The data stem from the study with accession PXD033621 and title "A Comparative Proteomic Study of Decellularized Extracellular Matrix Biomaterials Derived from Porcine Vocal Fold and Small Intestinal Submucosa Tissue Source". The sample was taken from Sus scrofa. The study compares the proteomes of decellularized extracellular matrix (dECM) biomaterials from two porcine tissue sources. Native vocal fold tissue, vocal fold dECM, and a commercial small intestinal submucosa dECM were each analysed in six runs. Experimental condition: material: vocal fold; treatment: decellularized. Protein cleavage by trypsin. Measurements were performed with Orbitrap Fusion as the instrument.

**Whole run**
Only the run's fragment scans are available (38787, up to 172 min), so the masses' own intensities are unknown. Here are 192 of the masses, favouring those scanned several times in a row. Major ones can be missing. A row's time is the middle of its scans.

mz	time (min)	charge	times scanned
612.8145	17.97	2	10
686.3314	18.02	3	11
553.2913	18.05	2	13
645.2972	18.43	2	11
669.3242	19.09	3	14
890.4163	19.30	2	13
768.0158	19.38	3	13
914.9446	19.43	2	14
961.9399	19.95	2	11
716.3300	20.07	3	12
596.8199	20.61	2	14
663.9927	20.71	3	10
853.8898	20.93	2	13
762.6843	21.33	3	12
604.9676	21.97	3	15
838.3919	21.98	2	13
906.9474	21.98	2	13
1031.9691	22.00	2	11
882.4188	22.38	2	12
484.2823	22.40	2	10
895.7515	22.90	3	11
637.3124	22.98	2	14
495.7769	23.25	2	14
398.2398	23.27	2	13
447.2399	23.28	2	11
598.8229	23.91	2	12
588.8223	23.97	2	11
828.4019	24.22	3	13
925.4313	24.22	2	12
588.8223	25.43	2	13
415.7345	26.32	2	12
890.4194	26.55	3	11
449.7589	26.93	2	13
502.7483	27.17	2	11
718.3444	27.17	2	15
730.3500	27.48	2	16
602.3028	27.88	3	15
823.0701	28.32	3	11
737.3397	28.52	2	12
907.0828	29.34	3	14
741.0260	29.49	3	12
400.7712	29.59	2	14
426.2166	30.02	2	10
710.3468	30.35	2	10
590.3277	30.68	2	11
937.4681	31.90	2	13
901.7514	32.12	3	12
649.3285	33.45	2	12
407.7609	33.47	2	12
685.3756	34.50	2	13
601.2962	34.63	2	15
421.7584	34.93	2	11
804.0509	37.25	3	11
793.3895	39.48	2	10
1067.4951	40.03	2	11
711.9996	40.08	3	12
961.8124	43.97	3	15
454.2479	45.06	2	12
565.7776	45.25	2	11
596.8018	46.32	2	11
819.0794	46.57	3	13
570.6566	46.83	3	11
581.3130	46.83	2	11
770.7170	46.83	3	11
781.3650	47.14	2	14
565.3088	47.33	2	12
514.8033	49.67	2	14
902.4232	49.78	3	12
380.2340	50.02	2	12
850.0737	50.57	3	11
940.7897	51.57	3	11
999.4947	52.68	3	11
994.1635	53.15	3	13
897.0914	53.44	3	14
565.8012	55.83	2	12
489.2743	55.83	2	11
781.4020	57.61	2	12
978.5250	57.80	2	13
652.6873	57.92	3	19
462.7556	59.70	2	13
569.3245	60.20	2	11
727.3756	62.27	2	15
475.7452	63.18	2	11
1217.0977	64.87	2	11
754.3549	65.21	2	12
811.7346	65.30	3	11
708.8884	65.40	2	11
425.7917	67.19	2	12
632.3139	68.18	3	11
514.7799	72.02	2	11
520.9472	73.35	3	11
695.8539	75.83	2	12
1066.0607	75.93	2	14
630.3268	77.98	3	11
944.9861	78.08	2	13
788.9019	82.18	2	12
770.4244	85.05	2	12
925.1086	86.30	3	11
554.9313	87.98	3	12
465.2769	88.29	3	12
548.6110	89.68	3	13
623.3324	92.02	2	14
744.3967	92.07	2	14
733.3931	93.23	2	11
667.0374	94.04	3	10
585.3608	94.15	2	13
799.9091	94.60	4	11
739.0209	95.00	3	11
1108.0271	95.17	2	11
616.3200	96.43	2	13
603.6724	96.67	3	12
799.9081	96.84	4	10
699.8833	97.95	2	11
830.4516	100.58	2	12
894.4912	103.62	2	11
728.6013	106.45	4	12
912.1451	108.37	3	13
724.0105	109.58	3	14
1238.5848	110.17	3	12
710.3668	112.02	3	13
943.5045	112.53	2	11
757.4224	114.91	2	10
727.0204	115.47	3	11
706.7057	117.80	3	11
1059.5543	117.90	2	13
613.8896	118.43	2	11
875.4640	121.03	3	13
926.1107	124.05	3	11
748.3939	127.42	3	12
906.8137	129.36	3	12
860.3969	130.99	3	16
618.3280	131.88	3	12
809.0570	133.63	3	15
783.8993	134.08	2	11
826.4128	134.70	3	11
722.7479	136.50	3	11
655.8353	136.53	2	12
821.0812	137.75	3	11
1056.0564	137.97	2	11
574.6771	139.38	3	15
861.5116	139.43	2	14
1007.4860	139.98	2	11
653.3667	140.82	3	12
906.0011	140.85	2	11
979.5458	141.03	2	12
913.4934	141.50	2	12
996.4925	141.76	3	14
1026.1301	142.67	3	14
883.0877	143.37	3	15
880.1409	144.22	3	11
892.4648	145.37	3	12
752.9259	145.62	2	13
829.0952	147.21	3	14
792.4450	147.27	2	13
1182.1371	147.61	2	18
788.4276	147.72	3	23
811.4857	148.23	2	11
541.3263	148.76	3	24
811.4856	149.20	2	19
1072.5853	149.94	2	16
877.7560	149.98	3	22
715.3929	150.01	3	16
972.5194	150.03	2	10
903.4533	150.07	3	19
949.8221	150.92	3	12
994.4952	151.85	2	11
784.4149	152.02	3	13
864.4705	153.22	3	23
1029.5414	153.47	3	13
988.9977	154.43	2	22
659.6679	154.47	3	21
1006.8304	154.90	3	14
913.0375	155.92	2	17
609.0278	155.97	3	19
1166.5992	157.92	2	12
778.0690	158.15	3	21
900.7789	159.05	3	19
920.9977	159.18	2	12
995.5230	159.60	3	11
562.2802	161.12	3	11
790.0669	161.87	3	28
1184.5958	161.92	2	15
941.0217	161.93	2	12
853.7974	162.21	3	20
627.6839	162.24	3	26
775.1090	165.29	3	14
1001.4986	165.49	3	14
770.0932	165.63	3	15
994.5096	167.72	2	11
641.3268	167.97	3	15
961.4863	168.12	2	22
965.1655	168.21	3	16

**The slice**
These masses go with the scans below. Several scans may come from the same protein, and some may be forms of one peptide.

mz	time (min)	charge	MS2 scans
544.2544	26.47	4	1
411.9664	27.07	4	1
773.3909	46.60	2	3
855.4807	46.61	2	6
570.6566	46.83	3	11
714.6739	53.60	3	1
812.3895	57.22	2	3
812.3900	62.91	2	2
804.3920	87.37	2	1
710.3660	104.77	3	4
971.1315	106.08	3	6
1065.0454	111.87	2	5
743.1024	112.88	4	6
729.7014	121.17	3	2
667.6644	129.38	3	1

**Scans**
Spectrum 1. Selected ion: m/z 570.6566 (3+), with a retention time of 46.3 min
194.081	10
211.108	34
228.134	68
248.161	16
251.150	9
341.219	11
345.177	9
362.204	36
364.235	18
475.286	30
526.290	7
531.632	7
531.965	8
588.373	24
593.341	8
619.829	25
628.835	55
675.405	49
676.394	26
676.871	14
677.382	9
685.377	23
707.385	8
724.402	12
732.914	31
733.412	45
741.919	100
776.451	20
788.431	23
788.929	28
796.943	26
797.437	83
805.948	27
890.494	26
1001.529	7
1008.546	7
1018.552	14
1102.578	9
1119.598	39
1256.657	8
Peaks accounted for: 211.11 (b(2)-NH3) | 228.13 (b(2)) | 248.16 (y(2)) | 251.15 (internal LH) | 341.22 (b(3)) | 345.18 (y(3)-NH3) | 362.20 (y(3)) | 364.24 (internal LLH) | 475.29 (y(4)) | 588.37 (y(5)) | 619.83 (y(11)-H2O^2+) | 628.84 (y(11)^2+) | 675.41 (y(6)) | 685.38 (y(12)^2+) | 732.91 (y(13)-H2O^2+) | 733.41 (y(13)-NH3^2+) | 741.92 (y(13)^2+) | 776.45 (y(7)) | 796.94 (y(14)-H2O^2+) | 797.44 (y(14)-NH3^2+) | 805.95 (y(14)^2+) | 890.49 (y(8)) | 1001.53 (y(9)-NH3) | 1018.55 (y(9)) | 1102.58 (y(10)-NH3) | 1119.60 (y(10)) | 1256.66 (y(11))
Call: VQLLHTQNTSLINTK
Match probability: 99%

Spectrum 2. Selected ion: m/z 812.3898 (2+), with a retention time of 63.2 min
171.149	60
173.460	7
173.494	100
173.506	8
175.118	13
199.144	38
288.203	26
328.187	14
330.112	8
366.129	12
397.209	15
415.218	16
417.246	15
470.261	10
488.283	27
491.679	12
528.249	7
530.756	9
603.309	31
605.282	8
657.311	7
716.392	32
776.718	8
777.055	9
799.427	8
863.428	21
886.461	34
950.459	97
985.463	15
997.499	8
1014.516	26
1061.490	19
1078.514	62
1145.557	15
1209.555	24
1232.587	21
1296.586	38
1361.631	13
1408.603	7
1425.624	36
Peaks accounted for: 171.15 (a(2)) | 175.12 (y(1)) | 199.14 (b(2)) | 288.20 (y(2)) | 328.19 (b(3)) | 397.21 (b(4)-H2O) | 415.22 (b(4)) | 417.25 (y(3)) | 488.28 (y(4)) | 528.25 (b(5)-H2O) | 530.76 (y(9)-H2O^2+) | 603.31 (y(5)) | 605.28 (y(10)^2+) | 716.39 (y(6)) | 799.43 (y(7)-CH4SO) | 863.43 (y(7)) | 886.46 (y(8)-CH4SO) | 950.46 (y(8)) | 1014.52 (y(9)-CH4SO) | 1061.49 (y(9)-NH3) | 1078.51 (y(9)) | 1145.56 (y(10)-CH4SO) | 1209.56 (y(10)) | 1232.59 (y(11)-CH4SO) | 1296.59 (y(11)) | 1361.63 (y(12)-CH4SO) | 1408.60 (y(12)-NH3) | 1425.62 (y(12))
Call: VVESMQSM(+15.99)LDAEIR
Match probability: 99%

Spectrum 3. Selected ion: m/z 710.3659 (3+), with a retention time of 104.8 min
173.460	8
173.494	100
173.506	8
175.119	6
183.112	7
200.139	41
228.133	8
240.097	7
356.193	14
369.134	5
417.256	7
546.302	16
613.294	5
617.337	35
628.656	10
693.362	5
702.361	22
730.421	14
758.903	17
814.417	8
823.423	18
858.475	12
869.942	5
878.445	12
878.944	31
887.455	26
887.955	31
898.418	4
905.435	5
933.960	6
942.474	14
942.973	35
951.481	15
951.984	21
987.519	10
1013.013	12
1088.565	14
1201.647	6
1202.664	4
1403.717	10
Peaks accounted for: 175.12 (y(1)) | 200.14 (a(2)) | 228.13 (b(2)) | 356.19 (b(3)) | 417.26 (y(4)) | 546.30 (y(5)) | 613.29 (b(5)) | 617.34 (y(6)) | 693.36 (y(13)-H2O^2+) | 702.36 (y(13)^2+) | 730.42 (y(7)) | 758.90 (y(14)^2+) | 814.42 (y(15)-H2O^2+) | 823.42 (y(15)^2+) | 858.48 (y(8)) | 878.45 (y(16)-H2O^2+) | 878.94 (y(16)-NH3^2+) | 887.46 (y(16)^2+) | 887.96 (y(16)^2+ M+1) | 942.47 (y(17)-H2O^2+) | 942.97 (y(17)-NH3^2+) | 951.48 (y(17)^2+) | 951.98 (y(17)^2+ M+1) | 987.52 (y(9)) | 1088.57 (y(10)) | 1201.65 (y(11)) | 1403.72 (y(13))
Call: NLQQEISDLTEQIAEGGKR
Match probability: 99%

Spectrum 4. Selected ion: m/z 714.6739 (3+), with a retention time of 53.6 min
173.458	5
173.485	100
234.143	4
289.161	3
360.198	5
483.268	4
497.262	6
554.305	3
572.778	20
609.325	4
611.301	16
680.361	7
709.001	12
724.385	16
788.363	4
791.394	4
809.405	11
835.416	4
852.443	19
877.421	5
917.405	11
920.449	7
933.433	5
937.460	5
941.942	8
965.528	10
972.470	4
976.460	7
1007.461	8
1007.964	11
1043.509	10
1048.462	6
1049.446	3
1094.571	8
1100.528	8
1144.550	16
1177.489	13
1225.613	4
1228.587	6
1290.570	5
Peaks accounted for: 289.16 (y(2)) | 360.20 (y(3)) | 483.27 (y(8)^2+) | 497.26 (y(4)) | 611.30 (y(5)) | 709.00 (prec-NH3^3+) | 724.39 (y(6)) | 788.36 (b(7)) | 791.39 (y(13)^2+) | 835.42 (y(7)-NH3) | 852.44 (y(7)) | 877.42 (y(15)^2+) | 917.41 (b(8)) | 933.43 (y(16)-NH3^2+) | 941.94 (y(16)^2+) | 965.53 (y(8)) | 1007.46 (y(17)^2+) | 1007.96 (y(17)^2+ M+1) | 1094.57 (y(9)) | 1177.49 (b(10)) | 1225.61 (y(10)) | 1290.57 (b(11))
Call: KMEGDLNEMEIQLNHANR
Match probability: 99%

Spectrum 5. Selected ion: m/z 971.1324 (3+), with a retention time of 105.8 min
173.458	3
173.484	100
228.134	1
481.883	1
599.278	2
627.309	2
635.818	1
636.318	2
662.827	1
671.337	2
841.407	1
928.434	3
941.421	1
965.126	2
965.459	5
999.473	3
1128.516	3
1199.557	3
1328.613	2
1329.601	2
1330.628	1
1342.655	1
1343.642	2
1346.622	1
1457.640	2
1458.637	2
Peaks accounted for: 228.13 (b(2)) | 599.28 (y(5)) | 627.31 (b(11)-NH3^2+) | 635.82 (b(11)^2+) | 636.32 (b(11)^2+ M+1) | 662.83 (b(12)-NH3^2+) | 671.34 (b(12)^2+) | 841.41 (y(7)) | 928.43 (y(8)) | 941.42 (b(8)-NH3) | 965.13 (prec-H2O^3+) | 965.46 (prec-NH3^3+) | 999.47 (y(9)) | 1128.52 (y(10)) | 1199.56 (y(11)) | 1457.64 (y(13)) | 1458.64 (y(13) M+1)
Call: QVEQEKSEIQAALEEAEASLEHEEGK
Match probability: 90%

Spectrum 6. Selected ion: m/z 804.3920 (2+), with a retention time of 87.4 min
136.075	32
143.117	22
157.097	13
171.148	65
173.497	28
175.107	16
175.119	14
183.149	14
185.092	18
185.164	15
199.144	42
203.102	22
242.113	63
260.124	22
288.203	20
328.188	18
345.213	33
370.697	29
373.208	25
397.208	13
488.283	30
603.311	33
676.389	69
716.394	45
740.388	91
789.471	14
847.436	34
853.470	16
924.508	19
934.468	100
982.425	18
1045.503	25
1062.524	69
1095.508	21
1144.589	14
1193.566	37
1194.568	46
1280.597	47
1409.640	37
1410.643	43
Against scan 2, this peptide measures about 16.00 Da lighter. Shared peaks include scan 2's b(2), b(3), y(1), y(2), y(4), y(5) and y(6). Shifted by that mass: scan 2's y(7) to 847.44, y(8) to 934.47, y(9) to 1062.52, y(10) to 1193.57, y(11) to 1280.60.
Peaks accounted for: 171.15 (a(2)) | 175.12 (y(1)) | 199.14 (b(2)) | 288.20 (y(2)) | 328.19 (b(3)) | 397.21 (b(4)-H2O) | 488.28 (y(4)) | 603.31 (y(5)) | 716.39 (y(6)) | 847.44 (y(7)) | 934.47 (y(8)) | 1045.50 (y(9)-NH3) | 1062.52 (y(9)) | 1193.57 (y(10)) | 1194.57 (y(10) M+1) | 1280.60 (y(11)) | 1409.64 (y(12)) | 1410.64 (y(12) M+1)
Call: VVESMQSMLDAEIR
Match probability: 99%
Another precursor seems to contribute: TTGIVLDSGDGVTHNVPIYEGYALPHAIM(+15.99)R, 4+, precursor 803.91. Ions: 203.10 (b(2)) | 260.12 (b(3)) | 373.21 (b(4)) | 740.39 (y(6)) | 853.47 (y(7)) | 924.51 (y(8)) | 1144.59 (y(10))

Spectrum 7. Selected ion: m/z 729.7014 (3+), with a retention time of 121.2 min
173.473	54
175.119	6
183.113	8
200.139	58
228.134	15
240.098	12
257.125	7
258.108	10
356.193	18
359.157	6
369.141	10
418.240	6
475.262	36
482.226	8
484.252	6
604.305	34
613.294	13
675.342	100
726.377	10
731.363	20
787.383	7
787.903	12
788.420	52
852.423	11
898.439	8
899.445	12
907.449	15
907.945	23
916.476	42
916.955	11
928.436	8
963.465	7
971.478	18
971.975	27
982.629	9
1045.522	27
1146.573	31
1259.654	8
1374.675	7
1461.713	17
Against scan 3, this peptide measures about 58.01 Da heavier. The peaks in common include that scan's b(2), b(3), b(5) and y(1). Moved by the same mass: scan 3's y(4) to 475.26, y(5) to 604.31, y(6) to 675.34, y(7) to 788.42, y(8) to 916.48.
Peaks accounted for: 175.12 (y(1)) | 200.14 (a(2)) | 228.13 (b(2)) | 240.10 (internal QE-H2O) | 257.13 (internal QQ) | 258.11 (internal QE) | 356.19 (b(3)) | 359.16 (internal TEQ) | 418.24 (y(3)) | 475.26 (y(4)) | 484.25 (b(4)) | 604.31 (y(5)) | 613.29 (b(5)) | 675.34 (y(6)) | 726.38 (b(6)) | 731.36 (y(13)^2+) | 787.90 (y(14)^2+) | 788.42 (y(7)) | 852.42 (y(15)^2+) | 907.45 (y(16)-H2O^2+) | 907.95 (y(16)-NH3^2+) | 916.48 (y(8)) | 928.44 (b(8)) | 971.48 (y(17)-H2O^2+) | 971.98 (y(17)-NH3^2+) | 1045.52 (y(9)) | 1146.57 (y(10)) | 1259.65 (y(11)) | 1374.68 (y(12)) | 1461.71 (y(13))
Call: NLQQEISDLTEQIAEGGK(+58.01)R
Match probability: 75%

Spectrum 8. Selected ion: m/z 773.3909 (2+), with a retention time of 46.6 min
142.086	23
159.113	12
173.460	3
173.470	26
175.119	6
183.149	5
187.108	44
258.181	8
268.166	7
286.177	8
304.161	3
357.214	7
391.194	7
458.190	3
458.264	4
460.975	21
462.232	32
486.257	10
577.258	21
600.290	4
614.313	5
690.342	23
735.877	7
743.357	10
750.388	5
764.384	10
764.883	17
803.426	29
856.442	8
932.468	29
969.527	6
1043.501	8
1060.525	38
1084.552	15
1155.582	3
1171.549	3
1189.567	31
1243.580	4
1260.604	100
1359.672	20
Peaks accounted for: 159.11 (a(1)) | 175.12 (y(1)) | 258.18 (a(2)) | 268.17 (b(2)-H2O) | 286.18 (b(2)) | 304.16 (y(2)) | 357.21 (b(3)) | 391.19 (y(3)) | 458.19 (internal AEQE) | 458.26 (a(4)) | 462.23 (y(4)) | 486.26 (b(4)) | 577.26 (y(5)) | 614.31 (b(5)) | 690.34 (y(6)) | 743.36 (b(6)) | 764.38 (prec-H2O^2+) | 764.88 (prec-NH3^2+) | 803.43 (y(7)) | 856.44 (b(7)) | 932.47 (y(8)) | 969.53 (b(8)) | 1043.50 (y(9)-NH3) | 1060.53 (y(9)) | 1084.55 (b(9)) | 1155.58 (b(10)) | 1171.55 (y(10)-H2O) | 1189.57 (y(10)) | 1243.58 (y(11)-NH3) | 1260.60 (y(11)) | 1359.67 (y(12))
Call: K(+58.01)VAEQELLDASER
Match probability: 75%

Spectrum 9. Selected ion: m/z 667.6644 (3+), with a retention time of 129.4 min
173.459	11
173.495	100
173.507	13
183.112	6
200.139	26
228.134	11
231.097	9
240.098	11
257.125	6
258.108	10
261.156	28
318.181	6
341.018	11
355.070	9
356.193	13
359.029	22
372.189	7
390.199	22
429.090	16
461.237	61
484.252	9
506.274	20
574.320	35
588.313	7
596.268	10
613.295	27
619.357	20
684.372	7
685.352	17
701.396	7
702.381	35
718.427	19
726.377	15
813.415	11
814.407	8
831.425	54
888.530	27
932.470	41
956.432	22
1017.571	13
Relative to scan 3, this peptide measures about 128.10 Da lighter. Shared peaks include that scan's b(2), b(3) and b(5).
Peaks accounted for: 200.14 (a(2)) | 228.13 (b(2)) | 231.10 (internal TE) | 240.10 (internal QE-H2O) | 257.13 (internal QQ) | 258.11 (internal QE) | 261.16 (y(3)) | 356.19 (b(3)) | 372.19 (y(4)-H2O) | 390.20 (y(4)) | 461.24 (y(5)) | 484.25 (b(4)) | 574.32 (y(6)) | 596.27 (b(5)-NH3) | 613.30 (b(5)) | 684.37 (y(7)-H2O) | 685.35 (y(7)-NH3) | 702.38 (y(7)) | 726.38 (b(6)) | 813.42 (y(8)-H2O) | 831.43 (y(8)) | 932.47 (y(9)) | 956.43 (b(8))
Call: NLQQEIS(+27.99)DLTEQIAEGGK
Match probability: 90%

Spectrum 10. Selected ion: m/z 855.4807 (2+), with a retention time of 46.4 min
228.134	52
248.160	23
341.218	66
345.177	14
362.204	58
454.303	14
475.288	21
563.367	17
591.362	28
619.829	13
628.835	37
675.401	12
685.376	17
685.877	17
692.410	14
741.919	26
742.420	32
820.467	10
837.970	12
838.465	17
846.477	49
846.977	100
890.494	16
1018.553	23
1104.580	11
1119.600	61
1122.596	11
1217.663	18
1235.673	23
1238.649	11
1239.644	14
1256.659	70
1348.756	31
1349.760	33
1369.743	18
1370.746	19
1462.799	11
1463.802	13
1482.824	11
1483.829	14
Same neutral mass as scan 1, in a different charge state and at about the same time. The peaks in common include scan 1's y(6), y(8), y(9), y(10), y(11), y(11)^2+, y(12)^2+ and y(13)^2+.
Peaks accounted for: 228.13 (b(2)) | 248.16 (y(2)) | 341.22 (b(3)) | 345.18 (y(3)-NH3) | 362.20 (y(3)) | 454.30 (b(4)) | 475.29 (y(4)) | 563.37 (a(5)) | 591.36 (b(5)) | 619.83 (y(11)-H2O^2+) | 628.84 (y(11)^2+) | 675.40 (y(6)) | 685.38 (y(12)^2+) | 685.88 (y(12)^2+ M+1) | 692.41 (b(6)) | 741.92 (y(13)^2+) | 742.42 (y(13)^2+ M+1) | 820.47 (b(7)) | 846.48 (prec-H2O^2+) | 890.49 (y(8)) | 1018.55 (y(9)) | 1104.58 (b(10)-H2O) | 1119.60 (y(10)) | 1122.60 (b(10)) | 1217.66 (b(11)-H2O) | 1235.67 (b(11)) | 1238.65 (y(11)-H2O) | 1239.64 (y(11)-NH3) | 1256.66 (y(11)) | 1348.76 (b(12)) | 1349.76 (b(12) M+1) | 1369.74 (y(12)) | 1370.75 (y(12) M+1) | 1462.80 (b(13)) | 1463.80 (b(13) M+1) | 1482.82 (y(13)) | 1483.83 (y(13) M+1)
Call: VQLLHTQNTSLINTK
Match probability: 99%

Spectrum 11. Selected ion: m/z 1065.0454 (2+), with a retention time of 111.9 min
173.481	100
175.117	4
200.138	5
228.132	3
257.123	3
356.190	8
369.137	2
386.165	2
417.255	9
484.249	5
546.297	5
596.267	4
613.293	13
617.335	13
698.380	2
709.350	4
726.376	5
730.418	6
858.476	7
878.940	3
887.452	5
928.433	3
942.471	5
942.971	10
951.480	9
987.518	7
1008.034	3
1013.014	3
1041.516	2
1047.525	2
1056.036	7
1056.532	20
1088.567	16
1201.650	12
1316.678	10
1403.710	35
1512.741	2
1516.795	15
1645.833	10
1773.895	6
The same neutral mass as scan 3, at another charge, but 7 min later. The peaks in common include scan 3's y(7), y(8), y(9), y(10), y(11), y(13), y(16)^2+ and y(17)^2+.
Peaks accounted for: 175.12 (y(1)) | 200.14 (a(2)) | 228.13 (b(2)) | 257.12 (internal QQ) | 356.19 (b(3)) | 386.17 (internal QQE) | 417.26 (y(4)) | 484.25 (b(4)) | 546.30 (y(5)) | 596.27 (b(5)-NH3) | 613.29 (b(5)) | 617.34 (y(6)) | 698.38 (a(6)) | 709.35 (b(6)-NH3) | 726.38 (b(6)) | 730.42 (y(7)) | 858.48 (y(8)) | 878.94 (y(16)-NH3^2+) | 887.45 (y(16)^2+) | 928.43 (b(8)) | 942.47 (y(17)-H2O^2+) | 942.97 (y(17)-NH3^2+) | 951.48 (y(17)^2+) | 987.52 (y(9)) | 1041.52 (b(9)) | 1056.04 (prec-H2O^2+) | 1056.53 (prec-NH3^2+) | 1088.57 (y(10)) | 1201.65 (y(11)) | 1316.68 (y(12)) | 1403.71 (y(13)) | 1512.74 (b(13)) | 1516.80 (y(14)) | 1645.83 (y(15)) | 1773.90 (y(16))
Call: NLQQEISDLTEQIAEGGKR
Match probability: 99%

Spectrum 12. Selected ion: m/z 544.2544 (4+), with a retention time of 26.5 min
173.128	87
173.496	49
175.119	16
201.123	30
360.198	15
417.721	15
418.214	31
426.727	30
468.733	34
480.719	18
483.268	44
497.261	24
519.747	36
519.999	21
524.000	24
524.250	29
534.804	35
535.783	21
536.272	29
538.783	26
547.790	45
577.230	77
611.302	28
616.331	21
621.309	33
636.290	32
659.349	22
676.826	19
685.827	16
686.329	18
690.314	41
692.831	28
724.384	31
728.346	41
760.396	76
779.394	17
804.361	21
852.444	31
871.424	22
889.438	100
Relative to scan 4, the neutral mass is about 31.99 Da heavier. Recurring here: scan 4's y(3), y(4), y(5), y(6), y(7) and y(8)^2+.
Peaks accounted for: 175.12 (y(1)) | 360.20 (y(3)) | 418.21 (y(7)-NH3^2+) | 426.73 (y(7)^2+) | 483.27 (y(8)^2+) | 497.26 (y(4)) | 538.78 (y(9)-H2O^2+) | 547.79 (y(9)^2+) | 577.23 (b(5)) | 611.30 (y(5)) | 621.31 (y(10)^2+) | 676.83 (y(11)-H2O^2+) | 685.83 (y(11)^2+) | 686.33 (y(11)^2+ M+1) | 690.31 (b(6)) | 724.38 (y(6)) | 804.36 (b(7)) | 852.44 (y(7))
Call: KM(+15.99)EGDLNEM(+15.99)EIQLNHANR
Match probability: 99%

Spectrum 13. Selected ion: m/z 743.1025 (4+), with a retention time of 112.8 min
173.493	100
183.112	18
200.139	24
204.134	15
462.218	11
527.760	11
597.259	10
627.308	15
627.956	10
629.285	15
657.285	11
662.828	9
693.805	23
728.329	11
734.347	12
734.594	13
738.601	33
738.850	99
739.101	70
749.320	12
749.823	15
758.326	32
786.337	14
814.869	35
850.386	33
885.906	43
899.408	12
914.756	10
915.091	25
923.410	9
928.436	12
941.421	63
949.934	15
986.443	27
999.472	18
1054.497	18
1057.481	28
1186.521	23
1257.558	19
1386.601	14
Peaks accounted for: no assignments
Call: unknown

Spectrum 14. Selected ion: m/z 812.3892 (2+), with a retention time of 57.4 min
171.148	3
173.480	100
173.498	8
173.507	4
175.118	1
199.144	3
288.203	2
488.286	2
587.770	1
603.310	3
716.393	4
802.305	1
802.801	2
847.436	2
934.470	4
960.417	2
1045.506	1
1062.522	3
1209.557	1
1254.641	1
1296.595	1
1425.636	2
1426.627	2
Same precursor as scan 2, but 6 min earlier. A modification may sit on another residue here, which would move the fragments between the two sites. Shared peaks include scan 2's y(1), y(2), y(4), y(5), y(6), y(10), y(11) and y(12).
Peaks accounted for: 171.15 (a(2)) | 175.12 (y(1)) | 199.14 (b(2)) | 288.20 (y(2)) | 488.29 (y(4)) | 603.31 (y(5)) | 716.39 (y(6)) | 847.44 (y(7)) | 934.47 (y(8)) | 1045.51 (y(9)-NH3) | 1062.52 (y(9)) | 1209.56 (y(10)) | 1296.60 (y(11)) | 1425.64 (y(12)) | 1426.63 (y(12) M+1)
Call: VVESM(+15.99)QSMLDAEIR
Match probability: 99%

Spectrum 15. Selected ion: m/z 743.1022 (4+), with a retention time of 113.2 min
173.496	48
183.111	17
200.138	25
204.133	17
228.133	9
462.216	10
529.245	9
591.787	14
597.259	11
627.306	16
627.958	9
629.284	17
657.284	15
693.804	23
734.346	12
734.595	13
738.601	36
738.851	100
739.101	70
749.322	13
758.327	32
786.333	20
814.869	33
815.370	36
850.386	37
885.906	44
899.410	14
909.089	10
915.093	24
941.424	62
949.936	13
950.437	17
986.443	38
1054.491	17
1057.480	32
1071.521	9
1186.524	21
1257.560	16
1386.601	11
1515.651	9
Peaks accounted for: no assignments
Call: unknown

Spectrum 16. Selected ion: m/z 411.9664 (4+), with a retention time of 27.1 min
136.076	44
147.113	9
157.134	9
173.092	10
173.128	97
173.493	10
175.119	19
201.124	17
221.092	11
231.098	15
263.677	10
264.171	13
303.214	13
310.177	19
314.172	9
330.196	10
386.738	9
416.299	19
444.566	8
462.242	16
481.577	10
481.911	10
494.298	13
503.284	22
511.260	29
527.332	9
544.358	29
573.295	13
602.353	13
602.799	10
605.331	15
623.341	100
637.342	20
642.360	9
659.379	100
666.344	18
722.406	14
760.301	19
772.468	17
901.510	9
Peaks accounted for: 157.13 (a(2)) | 175.12 (y(1)) | 264.17 (y(4)-NH3^2+) | 303.21 (y(2)) | 314.17 (b(3)) | 330.20 (y(5)^2+) | 386.74 (y(6)^2+) | 416.30 (y(3)) | 444.57 (y(10)^3+) | 511.26 (y(12)^3+) | 527.33 (y(4)-NH3) | 544.36 (y(4)) | 573.30 (y(9)^2+) | 642.36 (y(5)-NH3) | 659.38 (y(5)) | 666.34 (y(10)^2+) | 772.47 (y(6)) | 901.51 (y(7))
Call: IAEK(+58.01)DEEIDQLKR
Match probability: 75%

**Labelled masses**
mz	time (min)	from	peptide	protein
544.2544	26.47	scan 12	KM(+15.99)EGDLNEM(+15.99)EIQLNHANR	MYH1 (or a close relative)
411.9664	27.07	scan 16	IAEK(+58.01)DEEIDQLKR (uncertain)	MYH1 (or a close relative), if the peptide is right
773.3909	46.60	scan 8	K(+58.01)VAEQELLDASER (uncertain)	MYH1 (or a close relative), if the peptide is right
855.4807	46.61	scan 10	VQLLHTQNTSLINTK	MYH1 (or a close relative)
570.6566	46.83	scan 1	VQLLHTQNTSLINTK	MYH1 (or a close relative)
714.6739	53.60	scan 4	KMEGDLNEMEIQLNHANR	MYH1 (or a close relative)
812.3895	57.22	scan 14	VVESM(+15.99)QSMLDAEIR	MYH1 (or a close relative)
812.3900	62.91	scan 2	VVESMQSM(+15.99)LDAEIR	MYH1 (or a close relative)
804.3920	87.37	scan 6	VVESMQSMLDAEIR	MYH1 (or a close relative)
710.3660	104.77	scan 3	NLQQEISDLTEQIAEGGKR	MYH1 (or a close relative)
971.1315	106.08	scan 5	QVEQEKSEIQAALEEAEASLEHEEGK	MYH1 (or a close relative)
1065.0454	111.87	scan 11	NLQQEISDLTEQIAEGGKR	MYH1 (or a close relative)
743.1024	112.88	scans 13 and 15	unknown	-
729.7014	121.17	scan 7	NLQQEISDLTEQIAEGGK(+58.01)R (uncertain)	MYH1 (or a close relative), if the peptide is right
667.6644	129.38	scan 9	NLQQEIS(+27.99)DLTEQIAEGGK	MYH1 (or a close relative)

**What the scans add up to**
- Scans 1, 2, 3, 4, 5, 6, 9, 10, 11, 12 and 14: 6 peptides of Myosin-1 (MYH1, Q9TV61). These scans cover residues 1508-1526, 1536-1561, 1597-1610, 1621-1638 and 1717-1731 of its 1939 residues. Each could also come from a close relative. Scans 7, 8 and 16 may belong here too.